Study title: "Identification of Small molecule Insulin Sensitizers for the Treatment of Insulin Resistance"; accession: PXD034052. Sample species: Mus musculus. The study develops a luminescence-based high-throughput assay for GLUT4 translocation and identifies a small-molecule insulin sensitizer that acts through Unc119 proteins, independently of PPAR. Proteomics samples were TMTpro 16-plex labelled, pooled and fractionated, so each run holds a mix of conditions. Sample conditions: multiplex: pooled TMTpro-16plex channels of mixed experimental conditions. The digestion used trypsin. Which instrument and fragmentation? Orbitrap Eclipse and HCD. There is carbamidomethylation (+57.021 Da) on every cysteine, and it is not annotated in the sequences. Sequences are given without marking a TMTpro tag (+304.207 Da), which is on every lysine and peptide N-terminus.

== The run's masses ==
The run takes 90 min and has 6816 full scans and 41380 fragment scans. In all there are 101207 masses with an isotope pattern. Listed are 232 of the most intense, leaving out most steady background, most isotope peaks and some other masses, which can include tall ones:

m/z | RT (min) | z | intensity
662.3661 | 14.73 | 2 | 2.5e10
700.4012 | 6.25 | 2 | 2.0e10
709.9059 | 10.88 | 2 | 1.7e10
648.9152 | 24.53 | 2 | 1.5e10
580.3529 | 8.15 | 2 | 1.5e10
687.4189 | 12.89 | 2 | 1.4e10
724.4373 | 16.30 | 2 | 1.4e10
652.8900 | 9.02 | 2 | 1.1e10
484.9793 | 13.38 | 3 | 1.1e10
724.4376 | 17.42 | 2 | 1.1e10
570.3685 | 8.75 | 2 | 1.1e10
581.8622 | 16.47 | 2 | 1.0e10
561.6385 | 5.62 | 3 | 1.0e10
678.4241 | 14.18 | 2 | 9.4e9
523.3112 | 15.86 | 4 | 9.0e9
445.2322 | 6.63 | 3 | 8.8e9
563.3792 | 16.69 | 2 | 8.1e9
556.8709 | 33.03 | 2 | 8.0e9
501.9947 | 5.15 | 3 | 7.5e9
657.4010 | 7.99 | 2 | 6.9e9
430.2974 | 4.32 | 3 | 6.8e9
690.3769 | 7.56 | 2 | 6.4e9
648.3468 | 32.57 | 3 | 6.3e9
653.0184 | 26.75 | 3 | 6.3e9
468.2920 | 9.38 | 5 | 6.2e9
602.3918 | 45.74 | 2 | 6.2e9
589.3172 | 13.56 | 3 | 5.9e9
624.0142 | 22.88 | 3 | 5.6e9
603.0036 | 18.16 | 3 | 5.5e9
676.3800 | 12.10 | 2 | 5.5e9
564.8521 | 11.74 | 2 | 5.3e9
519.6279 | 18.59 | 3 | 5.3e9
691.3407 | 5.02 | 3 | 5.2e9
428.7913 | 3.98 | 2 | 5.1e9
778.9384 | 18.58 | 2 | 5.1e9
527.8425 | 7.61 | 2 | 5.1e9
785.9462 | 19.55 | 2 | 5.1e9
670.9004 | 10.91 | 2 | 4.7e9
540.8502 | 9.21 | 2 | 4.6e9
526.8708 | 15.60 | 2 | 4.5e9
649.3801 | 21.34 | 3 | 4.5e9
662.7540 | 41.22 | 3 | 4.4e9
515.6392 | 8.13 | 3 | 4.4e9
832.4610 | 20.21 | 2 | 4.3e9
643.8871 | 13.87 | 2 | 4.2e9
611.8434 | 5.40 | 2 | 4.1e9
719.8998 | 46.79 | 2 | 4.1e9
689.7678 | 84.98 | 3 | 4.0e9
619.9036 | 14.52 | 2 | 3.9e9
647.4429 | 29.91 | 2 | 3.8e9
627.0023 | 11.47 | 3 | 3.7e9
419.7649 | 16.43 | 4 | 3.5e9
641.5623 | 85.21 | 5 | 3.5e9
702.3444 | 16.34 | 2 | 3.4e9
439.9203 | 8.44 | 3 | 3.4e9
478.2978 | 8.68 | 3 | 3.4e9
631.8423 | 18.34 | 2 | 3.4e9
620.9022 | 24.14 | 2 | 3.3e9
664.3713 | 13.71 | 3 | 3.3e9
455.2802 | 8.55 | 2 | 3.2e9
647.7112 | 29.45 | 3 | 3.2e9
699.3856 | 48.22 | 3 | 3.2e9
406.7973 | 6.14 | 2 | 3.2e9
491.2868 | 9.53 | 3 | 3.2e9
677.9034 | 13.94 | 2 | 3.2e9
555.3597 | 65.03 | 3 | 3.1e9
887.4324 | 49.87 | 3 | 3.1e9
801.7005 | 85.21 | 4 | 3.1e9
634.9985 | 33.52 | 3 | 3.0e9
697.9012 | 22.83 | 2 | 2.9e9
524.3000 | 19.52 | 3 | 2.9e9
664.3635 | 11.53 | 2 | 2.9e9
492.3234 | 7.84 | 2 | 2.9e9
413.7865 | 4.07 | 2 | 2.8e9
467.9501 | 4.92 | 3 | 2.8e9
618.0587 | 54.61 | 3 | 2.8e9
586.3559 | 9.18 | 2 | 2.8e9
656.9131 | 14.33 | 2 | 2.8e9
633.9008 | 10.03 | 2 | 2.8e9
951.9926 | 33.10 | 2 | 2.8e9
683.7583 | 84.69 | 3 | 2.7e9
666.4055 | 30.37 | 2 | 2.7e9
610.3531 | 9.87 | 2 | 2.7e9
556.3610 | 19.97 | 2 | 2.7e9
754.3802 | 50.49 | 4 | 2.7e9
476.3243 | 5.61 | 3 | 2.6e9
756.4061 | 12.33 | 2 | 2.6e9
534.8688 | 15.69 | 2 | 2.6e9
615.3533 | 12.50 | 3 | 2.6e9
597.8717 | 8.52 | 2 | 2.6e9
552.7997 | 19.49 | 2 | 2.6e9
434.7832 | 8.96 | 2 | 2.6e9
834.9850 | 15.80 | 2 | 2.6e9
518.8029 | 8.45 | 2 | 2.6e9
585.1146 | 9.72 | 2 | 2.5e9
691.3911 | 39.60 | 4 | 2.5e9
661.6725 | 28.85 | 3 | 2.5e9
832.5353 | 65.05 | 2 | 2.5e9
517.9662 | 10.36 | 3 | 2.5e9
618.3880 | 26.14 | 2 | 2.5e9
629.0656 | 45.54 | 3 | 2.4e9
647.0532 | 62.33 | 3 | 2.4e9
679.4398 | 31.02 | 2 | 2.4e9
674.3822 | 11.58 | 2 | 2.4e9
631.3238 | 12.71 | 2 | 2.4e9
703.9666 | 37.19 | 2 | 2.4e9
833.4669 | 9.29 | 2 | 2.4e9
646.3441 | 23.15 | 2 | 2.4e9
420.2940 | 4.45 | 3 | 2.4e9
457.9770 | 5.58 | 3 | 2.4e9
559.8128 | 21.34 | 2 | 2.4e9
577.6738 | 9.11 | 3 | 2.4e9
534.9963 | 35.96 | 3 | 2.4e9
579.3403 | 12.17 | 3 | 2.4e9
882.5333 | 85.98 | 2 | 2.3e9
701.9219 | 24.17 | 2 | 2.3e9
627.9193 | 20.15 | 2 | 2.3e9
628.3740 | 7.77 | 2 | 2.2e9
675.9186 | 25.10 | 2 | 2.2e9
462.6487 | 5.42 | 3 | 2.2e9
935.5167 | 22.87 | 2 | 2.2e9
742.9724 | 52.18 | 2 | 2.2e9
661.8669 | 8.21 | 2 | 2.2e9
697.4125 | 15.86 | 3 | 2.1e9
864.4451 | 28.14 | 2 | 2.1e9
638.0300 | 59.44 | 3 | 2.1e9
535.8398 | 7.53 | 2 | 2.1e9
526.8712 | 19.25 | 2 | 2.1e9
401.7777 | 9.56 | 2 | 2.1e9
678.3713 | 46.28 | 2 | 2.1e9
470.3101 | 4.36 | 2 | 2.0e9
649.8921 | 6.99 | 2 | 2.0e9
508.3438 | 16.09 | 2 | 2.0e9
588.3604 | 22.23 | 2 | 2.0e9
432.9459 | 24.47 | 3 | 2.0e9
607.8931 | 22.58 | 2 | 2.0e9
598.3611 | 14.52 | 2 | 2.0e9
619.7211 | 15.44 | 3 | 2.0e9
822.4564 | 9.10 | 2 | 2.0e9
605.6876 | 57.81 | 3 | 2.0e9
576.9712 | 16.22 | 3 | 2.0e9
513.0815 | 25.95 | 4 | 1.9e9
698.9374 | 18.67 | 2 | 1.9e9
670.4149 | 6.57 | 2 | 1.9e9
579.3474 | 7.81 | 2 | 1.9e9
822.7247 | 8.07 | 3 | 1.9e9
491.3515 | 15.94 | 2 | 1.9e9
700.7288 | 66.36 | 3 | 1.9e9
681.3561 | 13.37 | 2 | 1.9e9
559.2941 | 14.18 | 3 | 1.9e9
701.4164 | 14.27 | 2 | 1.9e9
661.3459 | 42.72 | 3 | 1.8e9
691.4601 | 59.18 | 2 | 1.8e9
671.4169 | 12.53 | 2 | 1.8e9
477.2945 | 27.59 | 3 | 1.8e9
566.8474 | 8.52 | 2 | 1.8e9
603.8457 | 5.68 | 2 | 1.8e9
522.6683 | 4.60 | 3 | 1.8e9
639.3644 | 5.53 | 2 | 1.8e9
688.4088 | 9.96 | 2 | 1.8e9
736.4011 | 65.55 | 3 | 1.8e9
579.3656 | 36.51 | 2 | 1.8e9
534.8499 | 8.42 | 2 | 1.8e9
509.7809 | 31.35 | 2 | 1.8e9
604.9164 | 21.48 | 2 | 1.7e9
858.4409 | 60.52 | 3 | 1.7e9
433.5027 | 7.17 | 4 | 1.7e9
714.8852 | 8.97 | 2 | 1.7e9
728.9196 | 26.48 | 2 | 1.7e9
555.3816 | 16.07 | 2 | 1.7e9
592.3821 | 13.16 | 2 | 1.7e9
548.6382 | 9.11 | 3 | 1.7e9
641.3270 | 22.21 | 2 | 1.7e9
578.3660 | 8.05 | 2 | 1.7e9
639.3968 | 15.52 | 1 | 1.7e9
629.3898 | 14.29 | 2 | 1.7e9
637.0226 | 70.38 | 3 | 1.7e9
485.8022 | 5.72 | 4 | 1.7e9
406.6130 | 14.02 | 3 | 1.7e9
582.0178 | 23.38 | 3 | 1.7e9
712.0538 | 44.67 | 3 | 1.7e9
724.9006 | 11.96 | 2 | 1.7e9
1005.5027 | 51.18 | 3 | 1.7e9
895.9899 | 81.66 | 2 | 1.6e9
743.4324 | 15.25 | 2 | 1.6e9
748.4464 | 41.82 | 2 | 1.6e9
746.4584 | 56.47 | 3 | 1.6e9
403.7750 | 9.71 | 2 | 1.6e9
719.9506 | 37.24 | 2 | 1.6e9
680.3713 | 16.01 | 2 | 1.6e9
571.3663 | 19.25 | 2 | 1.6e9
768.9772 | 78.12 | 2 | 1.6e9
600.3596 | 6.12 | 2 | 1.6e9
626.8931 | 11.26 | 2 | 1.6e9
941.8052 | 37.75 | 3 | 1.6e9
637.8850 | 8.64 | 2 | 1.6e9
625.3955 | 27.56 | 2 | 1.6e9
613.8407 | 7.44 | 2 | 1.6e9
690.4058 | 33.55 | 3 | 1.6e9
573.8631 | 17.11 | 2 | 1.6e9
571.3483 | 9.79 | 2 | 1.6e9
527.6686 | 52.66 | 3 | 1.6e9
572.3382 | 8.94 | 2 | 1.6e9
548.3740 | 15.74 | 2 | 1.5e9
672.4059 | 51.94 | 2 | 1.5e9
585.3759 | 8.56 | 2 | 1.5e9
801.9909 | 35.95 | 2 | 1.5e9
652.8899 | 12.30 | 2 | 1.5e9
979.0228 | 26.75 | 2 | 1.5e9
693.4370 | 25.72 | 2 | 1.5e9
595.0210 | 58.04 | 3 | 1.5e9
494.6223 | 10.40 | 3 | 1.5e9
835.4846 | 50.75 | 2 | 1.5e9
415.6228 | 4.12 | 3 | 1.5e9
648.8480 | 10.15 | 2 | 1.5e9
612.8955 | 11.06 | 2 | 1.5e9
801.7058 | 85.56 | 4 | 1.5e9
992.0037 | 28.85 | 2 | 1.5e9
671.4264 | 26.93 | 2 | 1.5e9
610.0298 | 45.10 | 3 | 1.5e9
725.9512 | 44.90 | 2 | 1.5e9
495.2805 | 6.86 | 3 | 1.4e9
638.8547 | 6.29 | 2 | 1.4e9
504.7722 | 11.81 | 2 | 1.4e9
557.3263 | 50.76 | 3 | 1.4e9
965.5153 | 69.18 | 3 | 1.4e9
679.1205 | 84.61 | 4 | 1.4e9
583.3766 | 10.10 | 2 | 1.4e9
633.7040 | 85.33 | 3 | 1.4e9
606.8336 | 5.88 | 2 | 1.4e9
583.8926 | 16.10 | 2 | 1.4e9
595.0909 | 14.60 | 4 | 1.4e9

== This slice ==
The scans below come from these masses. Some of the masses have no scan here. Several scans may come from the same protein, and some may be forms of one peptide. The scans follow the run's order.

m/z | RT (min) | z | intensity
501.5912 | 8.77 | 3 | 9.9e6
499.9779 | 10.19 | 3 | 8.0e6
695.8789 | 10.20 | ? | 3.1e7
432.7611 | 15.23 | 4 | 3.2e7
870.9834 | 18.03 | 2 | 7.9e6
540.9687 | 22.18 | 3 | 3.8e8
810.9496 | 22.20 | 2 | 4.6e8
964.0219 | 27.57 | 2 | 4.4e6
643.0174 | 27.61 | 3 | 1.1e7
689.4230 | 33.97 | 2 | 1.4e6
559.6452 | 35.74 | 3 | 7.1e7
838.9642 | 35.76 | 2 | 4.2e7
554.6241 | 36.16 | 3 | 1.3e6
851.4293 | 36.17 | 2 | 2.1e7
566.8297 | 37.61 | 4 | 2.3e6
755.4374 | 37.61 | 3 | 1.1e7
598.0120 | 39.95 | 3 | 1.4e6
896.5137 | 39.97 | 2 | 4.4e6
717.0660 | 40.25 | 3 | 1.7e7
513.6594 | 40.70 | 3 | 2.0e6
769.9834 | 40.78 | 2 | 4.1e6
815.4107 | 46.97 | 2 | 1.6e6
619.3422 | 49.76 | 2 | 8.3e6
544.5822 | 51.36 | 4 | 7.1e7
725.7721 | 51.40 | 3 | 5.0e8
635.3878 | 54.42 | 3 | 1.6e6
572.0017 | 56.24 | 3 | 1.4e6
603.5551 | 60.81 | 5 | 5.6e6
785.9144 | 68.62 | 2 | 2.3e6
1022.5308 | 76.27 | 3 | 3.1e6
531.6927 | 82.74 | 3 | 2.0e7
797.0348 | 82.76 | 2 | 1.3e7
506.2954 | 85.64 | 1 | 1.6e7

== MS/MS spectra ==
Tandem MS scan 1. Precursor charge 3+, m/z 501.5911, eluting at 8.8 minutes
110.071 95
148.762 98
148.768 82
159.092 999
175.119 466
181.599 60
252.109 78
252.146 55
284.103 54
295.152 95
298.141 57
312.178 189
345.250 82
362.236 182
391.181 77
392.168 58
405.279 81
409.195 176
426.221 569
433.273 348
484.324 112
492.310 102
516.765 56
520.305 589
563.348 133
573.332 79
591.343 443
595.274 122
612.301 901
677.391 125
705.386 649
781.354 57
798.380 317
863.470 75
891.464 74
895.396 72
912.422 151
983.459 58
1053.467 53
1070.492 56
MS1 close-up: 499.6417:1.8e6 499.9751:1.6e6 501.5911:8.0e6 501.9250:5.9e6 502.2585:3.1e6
Ion assignments: 110.071 is immonium H; 159.092 is immonium W; 175.119 is y1; 252.109 is int(NH); 295.152 is y2-17; 298.141 is y4-17^2+; 312.178 is y2; 362.236 is b1; 391.181 is y5-17^2+; 405.279 is a2; 409.195 is y3-17; 426.221 is y3; 433.273 is b2; 492.310 is a3; 520.305 is b3; 563.348 is a4; 573.332 is b4-18; 591.343 is b4; 595.274 is y4-17; 612.301 is y4; 677.391 is a5; 705.386 is b5; 781.354 is y5-17; 798.380 is y5; 863.470 is a6; 891.464 is b6; 895.396 is y6-17; 912.422 is y6; 983.459 is y7; 1053.467 is y8-17; 1070.492 is y8
Candidate peptides:
1. GASANWWNHR (99%)
From: Acyl-CoA 6-desaturase (Fads2, Q9Z0R9)

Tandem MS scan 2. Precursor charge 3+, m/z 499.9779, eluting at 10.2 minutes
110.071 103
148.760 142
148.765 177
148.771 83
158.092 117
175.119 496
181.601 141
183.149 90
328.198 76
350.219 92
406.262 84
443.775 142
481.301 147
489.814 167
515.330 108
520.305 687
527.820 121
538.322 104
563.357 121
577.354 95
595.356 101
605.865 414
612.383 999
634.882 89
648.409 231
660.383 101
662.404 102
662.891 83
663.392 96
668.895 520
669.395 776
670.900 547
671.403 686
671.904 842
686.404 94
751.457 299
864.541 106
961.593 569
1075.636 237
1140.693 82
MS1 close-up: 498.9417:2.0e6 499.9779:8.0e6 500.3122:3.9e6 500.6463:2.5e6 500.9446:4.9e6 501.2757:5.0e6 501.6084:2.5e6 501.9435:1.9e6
Ion assignments: 158.092 is y1-17; 175.119 is y1; 328.198 is y3-17; 406.262 is b1; 443.775 is b5^2+; 481.301 is y9-17^2+; 489.814 is y9^2+; 515.330 is y5; 520.305 is b2; 527.820 is b7^2+; 538.322 is y10-17^2+; 577.354 is b8^2+; 595.356 is y6-17; 605.865 is b9^2+; 612.383 is y6; 662.404 is b10^2+; 751.457 is y7-17; 864.541 is y8-17; 961.593 is y9-17; 1075.636 is y10-17
Candidate peptides:
1. TNPIRPAVGLR (99%)
From: MKIAA4127 protein (Bltp3a, Q570Z6)

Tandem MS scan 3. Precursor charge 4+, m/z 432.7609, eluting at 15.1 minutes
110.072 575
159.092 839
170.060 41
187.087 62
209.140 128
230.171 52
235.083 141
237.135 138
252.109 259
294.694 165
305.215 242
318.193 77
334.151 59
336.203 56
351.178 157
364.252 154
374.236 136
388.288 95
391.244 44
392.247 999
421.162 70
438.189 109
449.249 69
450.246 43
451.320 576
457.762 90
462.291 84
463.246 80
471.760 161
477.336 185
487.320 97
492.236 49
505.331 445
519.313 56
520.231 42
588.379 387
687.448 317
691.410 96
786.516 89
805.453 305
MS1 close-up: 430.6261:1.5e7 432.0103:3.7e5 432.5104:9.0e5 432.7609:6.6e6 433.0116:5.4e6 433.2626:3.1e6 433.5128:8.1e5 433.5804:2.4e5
Ion assignments: 110.072 is immonium H; 159.092 is immonium W; 209.140 is int(HV-28); 237.135 is int(HV); 252.109 is int(NH); 294.694 is y2^2+; 305.215 is tag ion; 336.203 is int(HVV); 351.178 is int(NHV); 364.252 is a1; 392.247 is b1; 438.189 is int(WNH); 450.246 is int(NHVV); 451.320 is y1; 462.291 is y5^2+; 463.246 is b5-17^2+; 471.760 is b5^2+; 477.336 is a2; 487.320 is b2-18; 505.331 is b2; 519.313 is y6^2+; 588.379 is y2; 687.448 is y3; 691.410 is b3; 786.516 is y4; 805.453 is b4
Candidate peptides:
1. SIWNHVVHK (99%)
From: Acyl-CoA 6-desaturase (Fads2, Q9Z0R9)

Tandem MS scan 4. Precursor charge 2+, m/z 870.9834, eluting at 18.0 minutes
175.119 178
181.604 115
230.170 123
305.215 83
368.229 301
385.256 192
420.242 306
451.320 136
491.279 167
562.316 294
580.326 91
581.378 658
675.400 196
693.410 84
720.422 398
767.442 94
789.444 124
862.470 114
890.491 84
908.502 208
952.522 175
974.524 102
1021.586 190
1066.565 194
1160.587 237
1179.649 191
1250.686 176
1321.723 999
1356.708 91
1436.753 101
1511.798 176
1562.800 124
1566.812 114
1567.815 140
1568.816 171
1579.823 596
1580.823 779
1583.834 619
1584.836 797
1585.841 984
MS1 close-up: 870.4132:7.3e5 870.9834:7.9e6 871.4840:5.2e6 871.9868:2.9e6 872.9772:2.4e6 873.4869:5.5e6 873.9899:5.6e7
Ion assignments: 175.119 is y1; 305.215 is tag ion; 368.229 is y3-17; 385.256 is y3; 420.242 is b1; 491.279 is b2; 562.316 is b3; 581.378 is y5; 675.400 is b4; 767.442 is y7; 789.444 is b5; 862.470 is parent-17^2+; 952.522 is y9; 974.524 is b7; 1066.565 is y10; 1160.587 is b9; 1179.649 is y11; 1250.686 is y12; 1321.723 is y13; 1356.708 is b11
Candidate peptides:
1. DAALNGQGEPVPLR (99%)
From: MKIAA4127 protein (Bltp3a, Q570Z6)

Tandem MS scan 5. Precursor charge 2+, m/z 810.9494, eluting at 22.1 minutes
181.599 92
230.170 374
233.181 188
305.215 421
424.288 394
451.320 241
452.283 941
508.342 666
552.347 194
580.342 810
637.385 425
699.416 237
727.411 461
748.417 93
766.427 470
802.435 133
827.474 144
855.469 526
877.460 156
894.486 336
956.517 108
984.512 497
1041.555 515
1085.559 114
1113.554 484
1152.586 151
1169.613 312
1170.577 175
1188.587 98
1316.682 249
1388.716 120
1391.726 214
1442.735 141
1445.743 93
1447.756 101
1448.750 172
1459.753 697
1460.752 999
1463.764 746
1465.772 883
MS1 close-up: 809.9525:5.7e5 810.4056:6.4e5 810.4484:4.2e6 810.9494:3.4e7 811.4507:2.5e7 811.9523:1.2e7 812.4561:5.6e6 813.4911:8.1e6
Ion assignments: 305.215 is tag ion; 424.288 is a1; 451.320 is y1; 452.283 is b1; 508.342 is y2; 552.347 is a2; 580.342 is b2; 637.385 is y3; 699.416 is a3; 727.411 is b3; 748.417 is y4-18; 766.427 is y4; 802.435 is parent-17^2+; 827.474 is a4; 855.469 is b4; 877.460 is y5-17; 894.486 is y5; 956.517 is a5; 984.512 is b5; 1041.555 is y6; 1085.559 is a6; 1113.554 is b6; 1169.613 is y7; 1170.577 is b7
Candidate peptides:
1. FQFQEEGK (99%)
From: Actin-related protein 2/3 complex subunit 2 (Arpc2, Q9CVB6)

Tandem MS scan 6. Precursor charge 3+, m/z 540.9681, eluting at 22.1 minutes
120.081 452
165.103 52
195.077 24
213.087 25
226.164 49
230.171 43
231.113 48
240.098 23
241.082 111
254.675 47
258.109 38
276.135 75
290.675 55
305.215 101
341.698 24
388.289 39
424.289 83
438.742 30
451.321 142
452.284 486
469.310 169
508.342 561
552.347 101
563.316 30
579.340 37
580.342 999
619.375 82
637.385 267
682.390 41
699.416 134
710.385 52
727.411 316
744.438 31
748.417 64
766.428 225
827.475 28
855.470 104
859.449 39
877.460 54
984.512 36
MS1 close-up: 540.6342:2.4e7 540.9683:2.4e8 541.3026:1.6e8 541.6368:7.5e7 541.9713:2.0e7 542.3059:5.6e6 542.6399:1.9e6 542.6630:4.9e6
Same neutral mass as scan 5, in a different charge state and at about the same time. Shared peaks include that scan's b2, b3, b4, b5, y1, y2, y3 and y4.
Ion assignments: 120.081 is immonium F; 226.164 is y1^2+; 240.098 is int(QE-18); 254.675 is y2^2+; 258.109 is int(QE); 276.135 is int(QF); 305.215 is tag ion; 424.289 is a1; 438.742 is y5-18^2+; 451.321 is y1; 452.284 is b1; 508.342 is y2; 552.347 is a2; 563.316 is b2-17; 580.342 is b2; 619.375 is y3-18; 637.385 is y3; 699.416 is a3; 710.385 is b3-17; 727.411 is b3; 748.417 is y4-18; 766.428 is y4; 827.475 is a4; 855.470 is b4; 877.460 is y5-17; 984.512 is b5
Candidate peptides:
1. FQFQEEGK (99%)
From: Actin-related protein 2/3 complex subunit 2 (Arpc2, Q9CVB6)

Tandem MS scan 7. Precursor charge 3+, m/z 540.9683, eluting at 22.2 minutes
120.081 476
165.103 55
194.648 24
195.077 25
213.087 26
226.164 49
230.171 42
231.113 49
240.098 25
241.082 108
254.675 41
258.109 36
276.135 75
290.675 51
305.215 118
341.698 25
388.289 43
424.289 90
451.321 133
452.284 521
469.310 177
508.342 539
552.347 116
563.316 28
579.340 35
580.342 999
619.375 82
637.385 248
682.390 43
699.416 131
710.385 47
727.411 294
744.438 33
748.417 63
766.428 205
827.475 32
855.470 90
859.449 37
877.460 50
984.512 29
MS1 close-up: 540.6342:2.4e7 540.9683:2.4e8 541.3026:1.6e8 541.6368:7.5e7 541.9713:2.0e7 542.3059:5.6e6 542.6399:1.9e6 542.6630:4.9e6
Same precursor as scan 6 and at about the same time. Shared peaks include that scan's b4, b5, y1, y1^2+, y2, y2^2+, y3 and y4.
Ion assignments: 120.081 is immonium F; 226.164 is y1^2+; 240.098 is int(QE-18); 254.675 is y2^2+; 258.109 is int(QE); 276.135 is int(QF); 305.215 is tag ion; 424.289 is a1; 451.321 is y1; 452.284 is b1; 508.342 is y2; 552.347 is a2; 563.316 is b2-17; 580.342 is b2; 619.375 is y3-18; 637.385 is y3; 699.416 is a3; 710.385 is b3-17; 727.411 is b3; 748.417 is y4-18; 766.428 is y4; 827.475 is a4; 855.470 is b4; 877.460 is y5-17; 984.512 is b5
Candidate peptides:
1. FQFQEEGK (99%)
From: Actin-related protein 2/3 complex subunit 2 (Arpc2, Q9CVB6)

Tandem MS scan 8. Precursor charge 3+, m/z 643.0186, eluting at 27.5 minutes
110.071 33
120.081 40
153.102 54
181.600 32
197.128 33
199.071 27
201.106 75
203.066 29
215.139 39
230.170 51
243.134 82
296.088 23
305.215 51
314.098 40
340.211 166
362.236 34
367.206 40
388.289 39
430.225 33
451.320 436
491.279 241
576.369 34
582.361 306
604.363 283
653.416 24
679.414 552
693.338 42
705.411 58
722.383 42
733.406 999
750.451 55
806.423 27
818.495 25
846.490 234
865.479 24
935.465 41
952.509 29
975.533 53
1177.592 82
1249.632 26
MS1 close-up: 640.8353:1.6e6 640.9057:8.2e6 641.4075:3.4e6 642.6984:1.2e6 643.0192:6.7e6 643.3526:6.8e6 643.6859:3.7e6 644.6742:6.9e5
Ion assignments: 203.066 is int(SD); 215.139 is int(EI-28); 243.134 is int(EI); 305.215 is tag ion; 340.211 is y3^2+; 362.236 is b1; 451.320 is y1; 491.279 is b2; 576.369 is a3; 582.361 is y2; 604.363 is b3; 679.414 is y3; 705.411 is a4; 733.406 is b4; 750.451 is y4; 818.495 is a5; 846.490 is b5; 865.479 is y5; 952.509 is y6; 975.533 is b6; 1177.592 is b8
Candidate peptides:
1. GEIEIESDAPMK (99%)
From: PHD finger protein 3 (Phf3, B2RQG2)

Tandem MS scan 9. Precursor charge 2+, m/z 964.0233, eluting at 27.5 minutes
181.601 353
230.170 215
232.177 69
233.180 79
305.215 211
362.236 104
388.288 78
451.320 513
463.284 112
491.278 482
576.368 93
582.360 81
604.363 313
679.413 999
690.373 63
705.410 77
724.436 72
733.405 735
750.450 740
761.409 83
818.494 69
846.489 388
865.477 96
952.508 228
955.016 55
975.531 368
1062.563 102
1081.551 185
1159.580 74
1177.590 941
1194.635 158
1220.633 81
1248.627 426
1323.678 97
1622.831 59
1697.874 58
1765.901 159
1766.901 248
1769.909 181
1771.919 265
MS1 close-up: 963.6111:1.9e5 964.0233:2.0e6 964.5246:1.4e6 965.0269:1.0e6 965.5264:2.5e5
Same neutral mass as scan 8, in a different charge state and at about the same time. The peaks in common include scan 8's b6, b8, y1, y2, y3, y4, y5 and y6.
Ion assignments: 305.215 is tag ion; 362.236 is b1; 451.320 is y1; 463.284 is a2; 491.278 is b2; 576.368 is a3; 582.360 is y2; 604.363 is b3; 679.413 is y3; 705.410 is a4; 733.405 is b4; 750.450 is y4; 818.494 is a5; 846.489 is b5; 865.477 is y5; 952.508 is y6; 955.016 is parent-18^2+; 975.531 is b6; 1062.563 is b7; 1081.551 is y7; 1159.580 is b8-18; 1177.590 is b8; 1194.635 is y8; 1220.633 is a9; 1248.627 is b9; 1323.678 is y9
Candidate peptides:
1. GEIEIESDAPMK (99%)
From: PHD finger protein 3 (Phf3, B2RQG2)

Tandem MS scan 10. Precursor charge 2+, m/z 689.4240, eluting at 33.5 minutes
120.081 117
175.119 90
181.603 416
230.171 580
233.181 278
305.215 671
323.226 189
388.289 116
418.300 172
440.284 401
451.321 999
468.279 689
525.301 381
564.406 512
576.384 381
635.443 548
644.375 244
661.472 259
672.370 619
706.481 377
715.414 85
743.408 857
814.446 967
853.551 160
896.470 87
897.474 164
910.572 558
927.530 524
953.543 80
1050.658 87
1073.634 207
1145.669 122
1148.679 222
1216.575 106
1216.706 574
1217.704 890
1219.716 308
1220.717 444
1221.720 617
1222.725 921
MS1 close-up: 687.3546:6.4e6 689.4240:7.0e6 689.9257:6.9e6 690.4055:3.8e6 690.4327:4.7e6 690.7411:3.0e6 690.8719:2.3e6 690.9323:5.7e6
Ion assignments: 120.081 is immonium F; 305.215 is tag ion; 440.284 is a1; 451.321 is y1; 468.279 is b1; 525.301 is b2; 564.406 is y2; 635.443 is y3; 644.375 is a3; 672.370 is b3; 706.481 is y4; 715.414 is a4; 743.408 is b4; 814.446 is b5; 853.551 is y5; 910.572 is y6; 927.530 is b6
Candidate peptides:
1. YGFAALK (98%)
From: Xylosyl- and glucuronyltransferase LARGE1 (Large1, Q9Z1M7)

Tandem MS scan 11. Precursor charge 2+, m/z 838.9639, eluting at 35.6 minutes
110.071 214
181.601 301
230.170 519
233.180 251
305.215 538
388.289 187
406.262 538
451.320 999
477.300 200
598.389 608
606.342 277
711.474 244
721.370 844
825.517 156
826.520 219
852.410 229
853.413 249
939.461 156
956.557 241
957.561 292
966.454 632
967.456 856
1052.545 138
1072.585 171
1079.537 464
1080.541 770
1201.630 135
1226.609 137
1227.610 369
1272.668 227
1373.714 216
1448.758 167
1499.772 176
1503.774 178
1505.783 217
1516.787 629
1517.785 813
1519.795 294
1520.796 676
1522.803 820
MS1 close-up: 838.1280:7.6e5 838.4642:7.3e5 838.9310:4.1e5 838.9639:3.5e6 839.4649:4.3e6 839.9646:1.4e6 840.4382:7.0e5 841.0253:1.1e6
Ion assignments: 305.215 is tag ion; 406.262 is b1; 451.320 is y1; 477.300 is b2; 598.389 is y2; 606.342 is b3; 711.474 is y3; 721.370 is b4; 825.517 is y4; 852.410 is b5; 853.413 is b5 13C; 956.557 is y5; 957.561 is y5 13C; 966.454 is b6; 1079.537 is b7; 1226.609 is b8
Candidate peptides:
1. TAEDMNLFK (99%)
From: Acyl-CoA 6-desaturase (Fads2, Q9Z0R9)

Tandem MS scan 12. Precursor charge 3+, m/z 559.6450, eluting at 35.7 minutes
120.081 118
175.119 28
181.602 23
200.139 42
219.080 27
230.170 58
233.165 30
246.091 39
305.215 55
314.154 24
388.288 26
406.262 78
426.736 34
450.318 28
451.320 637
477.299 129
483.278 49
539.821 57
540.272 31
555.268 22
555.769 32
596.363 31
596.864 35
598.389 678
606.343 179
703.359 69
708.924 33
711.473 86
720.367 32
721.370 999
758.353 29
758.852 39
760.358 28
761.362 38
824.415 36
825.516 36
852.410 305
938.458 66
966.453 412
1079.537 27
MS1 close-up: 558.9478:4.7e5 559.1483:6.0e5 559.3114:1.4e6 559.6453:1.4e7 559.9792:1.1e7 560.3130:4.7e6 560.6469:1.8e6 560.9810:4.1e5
The same neutral mass as scan 11, in a different charge state and at about the same time. The peaks in common include scan 11's b4, b5, b6, b7, y1, y2, y3 and y4.
Ion assignments: 120.081 is immonium F; 246.091 is int(MN); 305.215 is tag ion; 406.262 is b1; 451.320 is y1; 477.299 is b2; 598.389 is y2; 606.343 is b3; 703.359 is b4-18; 711.473 is y3; 721.370 is b4; 824.415 is a5; 825.516 is y4; 852.410 is b5; 938.458 is a6; 966.453 is b6; 1079.537 is b7
Candidate peptides:
1. TAEDMNLFK (99%)
From: Acyl-CoA 6-desaturase (Fads2, Q9Z0R9)

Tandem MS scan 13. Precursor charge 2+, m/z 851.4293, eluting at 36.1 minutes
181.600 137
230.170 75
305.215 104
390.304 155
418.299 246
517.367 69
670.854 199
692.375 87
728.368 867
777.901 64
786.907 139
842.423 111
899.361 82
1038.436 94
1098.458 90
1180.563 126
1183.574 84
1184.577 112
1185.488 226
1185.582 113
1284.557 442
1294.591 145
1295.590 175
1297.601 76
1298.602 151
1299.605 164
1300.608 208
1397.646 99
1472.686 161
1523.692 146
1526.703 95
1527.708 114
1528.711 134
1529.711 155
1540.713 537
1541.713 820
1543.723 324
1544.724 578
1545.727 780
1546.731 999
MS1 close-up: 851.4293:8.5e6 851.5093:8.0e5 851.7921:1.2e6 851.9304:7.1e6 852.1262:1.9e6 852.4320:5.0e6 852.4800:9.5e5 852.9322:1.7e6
Ion assignments: 305.215 is tag ion; 390.304 is a1; 418.299 is b1; 517.367 is b2; 842.423 is parent-18^2+; 899.361 is y8; 1098.458 is y10; 1185.488 is y11; 1284.557 is y12
Candidate peptides:
1. IVSAQSLAEDDVE and a sodium ion in place of a proton (+21.982 Da), position not fixed by the fragments (40%)
From: Mitochondrial import receptor subunit TOM20 homolog (Tomm20, Q9DCC8), if the peptide is right

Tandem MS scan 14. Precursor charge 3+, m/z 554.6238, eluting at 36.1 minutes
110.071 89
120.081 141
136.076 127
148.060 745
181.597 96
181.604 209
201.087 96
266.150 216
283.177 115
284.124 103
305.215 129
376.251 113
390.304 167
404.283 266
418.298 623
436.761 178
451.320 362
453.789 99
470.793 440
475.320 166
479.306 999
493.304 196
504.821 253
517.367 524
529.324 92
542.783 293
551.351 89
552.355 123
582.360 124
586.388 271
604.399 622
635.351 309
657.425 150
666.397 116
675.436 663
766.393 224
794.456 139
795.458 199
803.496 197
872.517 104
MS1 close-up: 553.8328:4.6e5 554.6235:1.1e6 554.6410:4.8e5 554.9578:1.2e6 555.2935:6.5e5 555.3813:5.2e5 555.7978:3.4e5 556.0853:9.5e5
Ion assignments: nothing assigned
Candidate peptides: no confident match

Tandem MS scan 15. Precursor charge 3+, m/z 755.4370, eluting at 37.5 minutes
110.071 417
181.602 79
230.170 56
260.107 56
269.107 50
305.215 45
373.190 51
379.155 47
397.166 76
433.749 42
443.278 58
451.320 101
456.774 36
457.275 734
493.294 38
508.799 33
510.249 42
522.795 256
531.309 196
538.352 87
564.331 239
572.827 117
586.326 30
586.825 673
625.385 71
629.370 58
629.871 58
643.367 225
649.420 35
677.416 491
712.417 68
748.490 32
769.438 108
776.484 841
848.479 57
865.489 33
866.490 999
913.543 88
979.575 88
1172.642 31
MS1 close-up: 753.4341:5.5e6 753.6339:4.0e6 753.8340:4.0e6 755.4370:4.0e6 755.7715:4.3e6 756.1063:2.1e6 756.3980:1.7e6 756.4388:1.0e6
Ion assignments: 110.071 is immonium H; 260.107 is int(MQ); 269.107 is int(HM); 305.215 is tag ion; 373.190 is int(MQL); 397.166 is int(HMQ); 433.749 is y6^2+; 451.320 is y1; 457.275 is b6^2+; 493.294 is b2; 510.249 is int(HMQL); 522.795 is b7^2+; 538.352 is y2; 564.331 is b3; 586.825 is b8^2+; 625.385 is y3; 643.367 is b9^2+; 649.420 is a4; 677.416 is b4; 712.417 is y4; 748.490 is a5; 769.438 is y5; 776.484 is b5; 848.479 is y6-18; 866.490 is y6; 913.543 is b6; 979.575 is y7; 1172.642 is b8
Candidate peptides:
1. STAIVHMQLIPGSSSK (99%)
From: Probable proton-coupled zinc antiporter SLC30A4 (Slc30a4, O35149)

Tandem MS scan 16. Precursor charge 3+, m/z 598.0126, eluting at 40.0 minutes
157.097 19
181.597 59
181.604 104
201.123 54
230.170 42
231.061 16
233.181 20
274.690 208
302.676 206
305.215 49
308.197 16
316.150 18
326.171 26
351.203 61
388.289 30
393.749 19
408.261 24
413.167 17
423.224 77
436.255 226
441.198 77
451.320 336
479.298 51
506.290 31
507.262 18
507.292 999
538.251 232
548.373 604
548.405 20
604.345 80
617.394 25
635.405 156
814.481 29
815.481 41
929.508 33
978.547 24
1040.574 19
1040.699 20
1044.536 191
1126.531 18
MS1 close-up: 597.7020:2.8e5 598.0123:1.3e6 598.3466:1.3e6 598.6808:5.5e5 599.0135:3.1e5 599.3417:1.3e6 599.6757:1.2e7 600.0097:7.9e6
Ion assignments: 201.123 is int(LS); 231.061 is int(DD); 274.690 is y2^2+; 305.215 is tag ion; 308.197 is int(PPI); 316.150 is int(DLS); 326.171 is int(PID); 408.261 is a1; 423.224 is int(PPID); 436.255 is b1; 441.198 is int(PIDD); 451.320 is y1; 479.298 is a2; 507.292 is b2; 538.251 is int(PPIDD); 548.373 is y2; 604.345 is b3; 617.394 is y3-18; 635.405 is y3; 814.481 is b5; 929.508 is b6; 978.547 is y6; 1044.536 is b7
Candidate peptides:
1. MAPPIDDLSPK (99%)
From: PHD finger protein 3 (Phf3, B2RQG2)

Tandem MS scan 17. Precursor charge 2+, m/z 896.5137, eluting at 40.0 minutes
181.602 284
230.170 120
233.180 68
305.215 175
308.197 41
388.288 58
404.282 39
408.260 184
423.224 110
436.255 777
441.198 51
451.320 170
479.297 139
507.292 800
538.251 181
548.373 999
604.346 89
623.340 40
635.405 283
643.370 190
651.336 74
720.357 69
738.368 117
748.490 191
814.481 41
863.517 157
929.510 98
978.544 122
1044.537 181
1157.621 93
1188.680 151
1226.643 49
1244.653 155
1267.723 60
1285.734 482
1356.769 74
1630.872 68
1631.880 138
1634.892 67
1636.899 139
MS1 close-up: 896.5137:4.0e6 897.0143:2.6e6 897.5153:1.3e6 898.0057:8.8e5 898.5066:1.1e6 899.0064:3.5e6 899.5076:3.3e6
Same neutral mass as scan 16, in a different charge state and at about the same time. Recurring here: that scan's b3, b5, b6, b7, y1, y2, y3 and y6.
Ion assignments: 305.215 is tag ion; 308.197 is int(PPI); 408.260 is a1; 423.224 is int(PPID); 436.255 is b1; 441.198 is int(PIDD); 451.320 is y1; 479.297 is a2; 507.292 is b2; 538.251 is int(PPIDD); 548.373 is y2; 604.346 is b3; 635.405 is y3; 643.370 is y9^2+; 651.336 is int(PPIDDL); 748.490 is y4; 814.481 is b5; 863.517 is y5; 929.510 is b6; 978.544 is y6; 1044.537 is b7; 1157.621 is b8; 1188.680 is y8; 1226.643 is b9-18; 1244.653 is b9; 1267.723 is y9-18; 1285.734 is y9; 1356.769 is y10
Candidate peptides:
1. MAPPIDDLSPK (99%)
From: PHD finger protein 3 (Phf3, B2RQG2)

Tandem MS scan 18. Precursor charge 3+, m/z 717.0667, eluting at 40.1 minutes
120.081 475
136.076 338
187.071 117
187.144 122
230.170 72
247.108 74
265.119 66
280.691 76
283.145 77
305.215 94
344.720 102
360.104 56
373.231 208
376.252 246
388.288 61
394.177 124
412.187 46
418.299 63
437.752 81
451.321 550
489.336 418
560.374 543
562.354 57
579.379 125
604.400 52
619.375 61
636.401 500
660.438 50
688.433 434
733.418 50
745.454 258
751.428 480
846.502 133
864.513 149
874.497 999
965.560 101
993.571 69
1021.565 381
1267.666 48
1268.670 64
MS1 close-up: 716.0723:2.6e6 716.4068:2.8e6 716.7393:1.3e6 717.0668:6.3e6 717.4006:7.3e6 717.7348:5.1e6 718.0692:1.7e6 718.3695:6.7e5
Ion assignments: 120.081 is immonium F; 136.076 is immonium Y; 187.071 is int(GE); 247.108 is int(YT-18); 265.119 is int(YT); 305.215 is tag ion; 376.252 is b1; 394.177 is int(FYT-18); 412.187 is int(FYT); 451.321 is y1; 489.336 is b2; 560.374 is b3; 562.354 is y2-17; 579.379 is y2; 619.375 is y3-17; 636.401 is y3; 660.438 is a4; 688.433 is b4; 733.418 is y4-18; 745.454 is b5; 751.428 is y4; 846.502 is y5-18; 864.513 is y5; 874.497 is b6; 965.560 is y6; 993.571 is a7; 1021.565 is b7; 1267.666 is b9-18; 1268.670 is b9-18 13C
Candidate peptides:
1. ALAQGEFYTLDGQK (99%)
From: Cell surface hyaluronidase (Cemip2, Q5FWI3)

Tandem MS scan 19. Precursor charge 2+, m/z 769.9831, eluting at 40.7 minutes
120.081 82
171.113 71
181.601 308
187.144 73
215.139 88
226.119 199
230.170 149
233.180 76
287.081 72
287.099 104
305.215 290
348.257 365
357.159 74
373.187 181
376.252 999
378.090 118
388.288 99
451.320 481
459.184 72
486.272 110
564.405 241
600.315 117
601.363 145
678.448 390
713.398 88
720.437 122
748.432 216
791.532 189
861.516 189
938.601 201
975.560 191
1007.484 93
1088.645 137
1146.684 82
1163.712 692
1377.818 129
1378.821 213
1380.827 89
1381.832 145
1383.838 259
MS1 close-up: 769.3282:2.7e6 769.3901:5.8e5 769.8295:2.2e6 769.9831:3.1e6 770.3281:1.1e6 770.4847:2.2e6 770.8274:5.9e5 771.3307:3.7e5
Ion assignments: 120.081 is immonium F; 226.119 is int(PQ); 305.215 is tag ion; 348.257 is a1; 373.187 is int(PQF); 376.252 is b1; 451.320 is y1; 486.272 is int(PQFI); 564.405 is y2; 600.315 is int(PQFIN); 601.363 is b3; 678.448 is y3; 713.398 is int(PQFINL); 720.437 is a4; 748.432 is b4; 791.532 is y4; 861.516 is b5; 938.601 is y5; 975.560 is b6; 1088.645 is b7; 1146.684 is y7-17; 1163.712 is y7
Candidate peptides:
1. APQFINLK (99%)
From: PHD finger protein 3 (Phf3, B2RQG2)

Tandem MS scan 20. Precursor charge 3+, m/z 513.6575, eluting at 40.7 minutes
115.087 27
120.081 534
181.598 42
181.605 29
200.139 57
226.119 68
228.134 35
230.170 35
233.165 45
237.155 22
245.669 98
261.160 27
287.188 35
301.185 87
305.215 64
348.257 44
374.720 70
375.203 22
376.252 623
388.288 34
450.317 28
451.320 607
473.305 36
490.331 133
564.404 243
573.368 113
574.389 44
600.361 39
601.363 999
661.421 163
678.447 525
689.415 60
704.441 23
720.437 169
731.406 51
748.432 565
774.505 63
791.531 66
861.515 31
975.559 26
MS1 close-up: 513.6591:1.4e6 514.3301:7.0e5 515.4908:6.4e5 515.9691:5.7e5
The same neutral mass as scan 19, in a different charge state and at about the same time. Recurring here: scan 19's b3, b4, b5, b6, y1, y2, y3 and y4.
Ion assignments: 120.081 is immonium F; 200.139 is int(IN-28); 226.119 is int(PQ); 228.134 is int(IN); 233.165 is int(FI-28); 261.160 is int(FI); 305.215 is tag ion; 348.257 is a1; 375.203 is int(FIN); 376.252 is b1; 451.320 is y1; 473.305 is b2; 564.404 is y2; 573.368 is a3; 601.363 is b3; 661.421 is y3-17; 678.447 is y3; 720.437 is a4; 731.406 is b4-17; 748.432 is b4; 774.505 is y4-17; 791.531 is y4; 861.515 is b5; 975.559 is b6
Candidate peptides:
1. APQFINLK (99%)
From: PHD finger protein 3 (Phf3, B2RQG2)

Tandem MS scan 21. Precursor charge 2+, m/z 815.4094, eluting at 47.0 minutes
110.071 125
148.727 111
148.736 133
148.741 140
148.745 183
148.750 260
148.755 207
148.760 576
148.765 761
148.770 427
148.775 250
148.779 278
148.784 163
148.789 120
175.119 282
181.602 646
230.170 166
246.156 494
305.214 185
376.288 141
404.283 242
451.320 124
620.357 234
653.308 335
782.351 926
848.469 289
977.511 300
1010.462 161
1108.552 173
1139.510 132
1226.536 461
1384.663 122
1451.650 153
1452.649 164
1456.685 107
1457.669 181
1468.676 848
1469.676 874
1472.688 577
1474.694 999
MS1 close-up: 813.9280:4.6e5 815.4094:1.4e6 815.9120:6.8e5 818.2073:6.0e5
Ion assignments: 175.119 is y1; 246.156 is y2; 305.214 is tag ion; 376.288 is a1; 404.283 is b1; 620.357 is b3; 653.308 is y5; 782.351 is y6; 848.469 is b5; 977.511 is b6; 1010.462 is y8; 1108.552 is b7; 1139.510 is y9; 1226.536 is y10; 1384.663 is b9
Candidate peptides:
1. VSEIDEMFEAR (99%)
From: Cholesterol transporter ABCA5 (Abca5, Q8K448)

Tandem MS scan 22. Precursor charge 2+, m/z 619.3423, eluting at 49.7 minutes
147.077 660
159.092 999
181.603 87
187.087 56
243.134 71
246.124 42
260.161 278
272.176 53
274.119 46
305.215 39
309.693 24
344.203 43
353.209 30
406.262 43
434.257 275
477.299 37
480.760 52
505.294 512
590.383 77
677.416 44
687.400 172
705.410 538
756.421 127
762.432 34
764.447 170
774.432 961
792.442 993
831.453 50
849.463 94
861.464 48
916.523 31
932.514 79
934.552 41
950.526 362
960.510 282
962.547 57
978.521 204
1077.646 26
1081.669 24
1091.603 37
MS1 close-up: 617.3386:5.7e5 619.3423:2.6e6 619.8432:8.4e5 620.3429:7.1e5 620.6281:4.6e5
Ion assignments: 147.077 is y1; 159.092 is immonium W; 243.134 is y2-17; 246.124 is int(SW-28); 260.161 is y2; 274.119 is int(SW); 305.215 is tag ion; 406.262 is a1; 434.257 is b1; 477.299 is a2; 505.294 is b2; 590.383 is a3; 677.416 is a4; 687.400 is b4-18; 705.410 is b4; 764.447 is a5; 774.432 is b5-18; 792.442 is b5; 950.526 is a6; 960.510 is b6-18; 978.521 is b6; 1091.603 is b7
Candidate peptides:
1. EALSSWLQ (99%)
From: Amino acid transporter heavy chain SLC3A2 (Slc3a2, P10852)

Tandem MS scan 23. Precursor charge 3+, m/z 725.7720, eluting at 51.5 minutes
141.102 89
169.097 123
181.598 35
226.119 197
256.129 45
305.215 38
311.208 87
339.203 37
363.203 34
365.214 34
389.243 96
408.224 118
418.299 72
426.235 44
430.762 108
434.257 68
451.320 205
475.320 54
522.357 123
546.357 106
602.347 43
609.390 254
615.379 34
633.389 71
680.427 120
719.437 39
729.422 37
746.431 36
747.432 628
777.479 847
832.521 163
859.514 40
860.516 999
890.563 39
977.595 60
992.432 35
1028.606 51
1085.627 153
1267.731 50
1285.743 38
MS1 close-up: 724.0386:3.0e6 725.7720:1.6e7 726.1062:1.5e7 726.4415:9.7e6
Ion assignments: 141.102 is int(PA-28); 169.097 is int(PA); 226.119 is int(PAG); 256.129 is int(PAS); 305.215 is tag ion; 339.203 is int(LPAG); 389.243 is y5^2+; 418.299 is b1; 426.235 is int(PAGIS); 451.320 is y1; 475.320 is b2; 522.357 is y2; 546.357 is b3; 609.390 is y3; 615.379 is b4-18; 633.389 is b4; 680.427 is y4; 719.437 is a5; 729.422 is b5-18; 747.432 is b5; 777.479 is y5; 832.521 is a6; 860.516 is b6; 890.563 is y6; 977.595 is y7; 1028.606 is b8; 1085.627 is b9; 1267.731 is b11-18; 1285.743 is b11
Candidate peptides:
1. LGASNLPAGISLPASAK (99%)
From: Amino acid transporter heavy chain SLC3A2 (Slc3a2, P10852)

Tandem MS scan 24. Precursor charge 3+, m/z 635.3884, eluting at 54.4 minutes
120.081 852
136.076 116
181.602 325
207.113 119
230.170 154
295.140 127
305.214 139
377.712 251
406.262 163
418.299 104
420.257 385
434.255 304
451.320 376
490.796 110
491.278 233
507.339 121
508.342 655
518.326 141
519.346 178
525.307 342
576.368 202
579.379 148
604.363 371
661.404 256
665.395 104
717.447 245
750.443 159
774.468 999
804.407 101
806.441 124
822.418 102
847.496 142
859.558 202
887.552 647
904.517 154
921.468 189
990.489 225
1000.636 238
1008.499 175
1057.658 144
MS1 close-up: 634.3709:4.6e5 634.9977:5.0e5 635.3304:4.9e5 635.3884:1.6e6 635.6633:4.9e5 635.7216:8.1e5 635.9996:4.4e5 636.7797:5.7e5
Ion assignments: 305.214 is tag ion; 451.320 is y1; 491.278 is b2; 508.342 is y2; 576.368 is a3; 579.379 is y3; 604.363 is b3; 717.447 is b4; 750.443 is y5; 774.468 is b5; 847.496 is y6; 859.558 is a6; 887.552 is b6; 904.517 is y7; 1000.636 is b7; 1057.658 is b8
Candidate peptides:
1. GEILGLLGPNGAGK (99%)
From: Cholesterol transporter ABCA5 (Abca5, Q8K448)

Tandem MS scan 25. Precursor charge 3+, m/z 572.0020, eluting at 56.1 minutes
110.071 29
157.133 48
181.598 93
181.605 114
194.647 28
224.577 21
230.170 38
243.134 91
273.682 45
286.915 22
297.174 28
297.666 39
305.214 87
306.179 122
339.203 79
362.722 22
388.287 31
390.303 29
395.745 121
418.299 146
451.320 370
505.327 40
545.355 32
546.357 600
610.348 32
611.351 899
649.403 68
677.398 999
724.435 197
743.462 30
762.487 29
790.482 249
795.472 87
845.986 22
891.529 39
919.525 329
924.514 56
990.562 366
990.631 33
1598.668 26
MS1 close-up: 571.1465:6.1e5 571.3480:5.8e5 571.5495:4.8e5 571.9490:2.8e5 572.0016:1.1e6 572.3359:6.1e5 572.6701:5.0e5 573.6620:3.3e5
Ion assignments: 243.134 is int(LE); 297.666 is y2-17^2+; 305.214 is tag ion; 306.179 is y2^2+; 362.722 is y3^2+; 390.303 is a1; 418.299 is b1; 451.320 is y1; 546.357 is b2; 611.351 is y2; 649.403 is a3; 677.398 is b3; 724.435 is y3; 762.487 is a4; 790.482 is b4; 795.472 is y4; 891.529 is a5; 919.525 is b5; 924.514 is y5; 990.562 is b6
Candidate peptides:
1. LQMLEAICK (99%)
From: Xylosyl- and glucuronyltransferase LARGE1 (Large1, Q9Z1M7)

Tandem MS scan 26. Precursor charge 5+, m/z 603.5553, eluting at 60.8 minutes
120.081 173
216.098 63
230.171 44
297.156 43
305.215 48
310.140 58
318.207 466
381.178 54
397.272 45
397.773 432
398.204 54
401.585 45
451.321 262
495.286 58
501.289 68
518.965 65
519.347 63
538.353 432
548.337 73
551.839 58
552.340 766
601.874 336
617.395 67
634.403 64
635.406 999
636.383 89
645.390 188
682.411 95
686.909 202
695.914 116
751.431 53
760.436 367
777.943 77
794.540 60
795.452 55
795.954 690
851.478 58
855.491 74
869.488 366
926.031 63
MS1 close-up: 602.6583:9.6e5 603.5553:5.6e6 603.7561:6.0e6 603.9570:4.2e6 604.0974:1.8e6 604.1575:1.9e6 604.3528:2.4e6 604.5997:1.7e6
Ion assignments: 120.081 is immonium F; 216.098 is int(TN); 305.215 is tag ion; 310.140 is int(PPD); 318.207 is y3^2+; 397.773 is b2^2+; 451.321 is y1; 538.353 is y2; 552.340 is b5^2+; 601.874 is b6^2+; 617.395 is y3-18; 635.406 is y3; 636.383 is b7-18^2+; 645.390 is b7^2+; 686.909 is b8-18^2+; 695.914 is b8^2+; 751.431 is b9-18^2+; 760.436 is b9^2+; 794.540 is b2; 795.954 is b10^2+; 869.488 is b11^2+; 926.031 is b12^2+
Candidate peptides:
1. GKPPDVSTEAFLTNLSIPSK (99%)
From: PHD finger protein 3 (Phf3, B2RQG2)

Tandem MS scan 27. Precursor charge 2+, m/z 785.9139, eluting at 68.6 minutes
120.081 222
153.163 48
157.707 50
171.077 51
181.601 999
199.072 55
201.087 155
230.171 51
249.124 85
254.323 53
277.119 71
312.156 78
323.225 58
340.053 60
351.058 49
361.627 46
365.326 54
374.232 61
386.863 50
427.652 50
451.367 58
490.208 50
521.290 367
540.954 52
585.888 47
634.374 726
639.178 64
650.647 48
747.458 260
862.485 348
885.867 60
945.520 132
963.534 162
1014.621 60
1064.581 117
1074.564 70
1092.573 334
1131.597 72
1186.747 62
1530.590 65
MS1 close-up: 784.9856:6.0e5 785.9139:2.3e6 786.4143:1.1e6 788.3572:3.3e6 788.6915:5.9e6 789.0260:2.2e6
Ion assignments: 120.081 is immonium F; 201.087 is y2-18; 249.124 is int(FE-28); 277.119 is int(FE); 521.290 is b2; 634.374 is b3; 747.458 is b4; 862.485 is b5; 945.520 is b6-18; 963.534 is b6; 1064.581 is a7; 1074.564 is b7-18; 1092.573 is b7
Candidate peptides:
1. TDILDTEIFEA (99%)
From: PHD finger protein 3 (Phf3, B2RQG2)

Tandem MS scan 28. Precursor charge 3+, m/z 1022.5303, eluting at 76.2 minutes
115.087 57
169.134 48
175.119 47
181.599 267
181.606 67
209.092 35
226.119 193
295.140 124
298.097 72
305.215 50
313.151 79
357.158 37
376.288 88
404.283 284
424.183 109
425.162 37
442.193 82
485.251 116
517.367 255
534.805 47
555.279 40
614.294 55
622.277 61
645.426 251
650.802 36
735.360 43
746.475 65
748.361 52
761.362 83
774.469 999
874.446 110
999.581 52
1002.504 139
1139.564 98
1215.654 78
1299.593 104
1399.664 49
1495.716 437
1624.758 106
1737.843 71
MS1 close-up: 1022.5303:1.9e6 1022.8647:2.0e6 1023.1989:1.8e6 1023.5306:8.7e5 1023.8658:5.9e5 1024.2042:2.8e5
Ion assignments: 175.119 is y1; 226.119 is int(PQ); 295.140 is int(PQS-18); 298.097 is int(CH); 305.215 is tag ion; 313.151 is int(PQS); 357.158 is int(PVC); 376.288 is a1; 404.283 is b1; 442.193 is int(EPQS); 485.251 is y3; 517.367 is b2; 555.279 is int(PQSEL); 614.294 is y4; 622.277 is int(PVCHQ); 645.426 is b3; 735.360 is int(PVCHQL); 746.475 is a4; 748.361 is y11^2+; 761.362 is y5; 774.469 is b4; 874.446 is y6; 999.581 is b6; 1002.504 is y7; 1139.564 is y8; 1215.654 is b8; 1299.593 is y9; 1495.716 is y11; 1624.758 is y12; 1737.843 is y13
Candidate peptides:
1. VIQEPQSELLEPVCHQLFEFYR (99%)
From: Isoform 3 of Hyccin (Hycc1, Q6P9N1-3) (or a close relative)

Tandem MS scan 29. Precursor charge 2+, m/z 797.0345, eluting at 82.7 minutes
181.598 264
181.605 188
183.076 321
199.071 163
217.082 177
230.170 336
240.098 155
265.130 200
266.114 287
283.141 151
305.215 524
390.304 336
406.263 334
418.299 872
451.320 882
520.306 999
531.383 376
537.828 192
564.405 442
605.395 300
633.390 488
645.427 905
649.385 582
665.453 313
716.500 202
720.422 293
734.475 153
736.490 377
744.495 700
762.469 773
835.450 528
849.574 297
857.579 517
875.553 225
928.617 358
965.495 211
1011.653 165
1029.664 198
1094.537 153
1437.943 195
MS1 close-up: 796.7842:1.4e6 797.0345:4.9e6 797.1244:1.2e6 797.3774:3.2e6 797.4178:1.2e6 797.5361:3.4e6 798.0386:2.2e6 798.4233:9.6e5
Ion assignments: 305.215 is tag ion; 390.304 is a1; 418.299 is b1; 451.320 is y1; 531.383 is b2; 564.405 is y2; 645.427 is b3; 665.453 is y3; 716.500 is a4; 736.490 is y4; 744.495 is b4; 849.574 is y5; 857.579 is b5; 928.617 is b6; 1011.653 is b7-18; 1029.664 is b7
Candidate peptides:
1. LLNVLATIK (99%)
From: Glycosaminoglycan xylosylkinase (Fam20b, Q8VCS3)

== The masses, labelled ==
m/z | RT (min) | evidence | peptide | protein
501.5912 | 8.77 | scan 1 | GASANWWNHR | Fads2
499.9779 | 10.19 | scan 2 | TNPIRPAVGLR | Bltp3a
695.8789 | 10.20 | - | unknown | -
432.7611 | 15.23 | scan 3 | SIWNHVVHK | Fads2
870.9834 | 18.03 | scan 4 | DAALNGQGEPVPLR | Bltp3a
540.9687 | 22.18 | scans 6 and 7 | FQFQEEGK | Arpc2
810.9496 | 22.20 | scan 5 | FQFQEEGK | Arpc2
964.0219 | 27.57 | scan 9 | GEIEIESDAPMK | Phf3
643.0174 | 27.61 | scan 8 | GEIEIESDAPMK | Phf3
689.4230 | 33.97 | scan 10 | YGFAALK | Large1
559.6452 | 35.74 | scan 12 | TAEDMNLFK | Fads2
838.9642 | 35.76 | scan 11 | TAEDMNLFK | Fads2
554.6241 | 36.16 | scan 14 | unknown | -
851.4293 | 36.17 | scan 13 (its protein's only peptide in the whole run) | IVSAQSLAEDDVE, carrying a sodium ion in place of a proton (+21.982 Da) at an undetermined site (only a guess) | Tomm20, if the peptide is right (rests on one peptide)
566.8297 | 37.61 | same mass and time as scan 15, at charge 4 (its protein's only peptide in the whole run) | STAIVHMQLIPGSSSK | Slc30a4 (rests on one peptide)
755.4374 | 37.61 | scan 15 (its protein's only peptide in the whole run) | STAIVHMQLIPGSSSK | Slc30a4 (rests on one peptide)
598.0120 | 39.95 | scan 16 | MAPPIDDLSPK | Phf3
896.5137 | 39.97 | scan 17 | MAPPIDDLSPK | Phf3
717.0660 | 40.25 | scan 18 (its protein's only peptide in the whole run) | ALAQGEFYTLDGQK | Cemip2 (rests on one peptide)
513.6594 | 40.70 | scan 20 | APQFINLK | Phf3
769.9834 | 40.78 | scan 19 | APQFINLK | Phf3
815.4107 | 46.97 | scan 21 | VSEIDEMFEAR | Abca5
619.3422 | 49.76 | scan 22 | EALSSWLQ | Slc3a2
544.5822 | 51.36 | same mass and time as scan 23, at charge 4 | LGASNLPAGISLPASAK | Slc3a2
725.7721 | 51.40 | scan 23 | LGASNLPAGISLPASAK | Slc3a2
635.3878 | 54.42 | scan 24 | GEILGLLGPNGAGK | Abca5
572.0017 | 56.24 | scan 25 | LQMLEAICK | Large1
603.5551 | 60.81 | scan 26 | GKPPDVSTEAFLTNLSIPSK | Phf3
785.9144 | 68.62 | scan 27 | TDILDTEIFEA | Phf3
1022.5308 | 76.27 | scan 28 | VIQEPQSELLEPVCHQLFEFYR | Hycc1 (or a close relative)
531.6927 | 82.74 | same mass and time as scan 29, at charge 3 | LLNVLATIK | Fam20b
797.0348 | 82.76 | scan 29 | LLNVLATIK | Fam20b
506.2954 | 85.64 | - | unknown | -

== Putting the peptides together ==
- Scans 1, 3, 11 and 12: 3 peptides of Acyl-CoA 6-desaturase (Fads2, Q9Z0R9). These scans cover residues 119-127, 191-199 and 207-216 of its 444 residues.
- Scans 2 and 4: 2 peptides of MKIAA4127 protein (Bltp3a, Q570Z6). These scans cover residues 1072-1085 and 1323-1333 of its 1510 residues.
- Scans 8, 9, 16, 17, 19, 20, 26 and 27: 5 peptides of PHD finger protein 3 (Phf3, B2RQG2). These scans cover residues 755-765, 1036-1047, 1104-1114, 1540-1559 and 1627-1634 of its 2025 residues.
- Scans 10 and 25: 2 peptides of Xylosyl- and glucuronyltransferase LARGE1 (Large1, Q9Z1M7). These scans cover residues 485-493 and 742-748 of its 756 residues.
- Scans 21 and 24: 2 peptides of Cholesterol transporter ABCA5 (Abca5, Q8K448). These scans cover residues 545-555 and 1326-1339 of its 1642 residues.
- Scans 22 and 23: 2 peptides of Amino acid transporter heavy chain SLC3A2 (Slc3a2, P10852). These scans cover residues 226-233 and 471-487 of its 526 residues.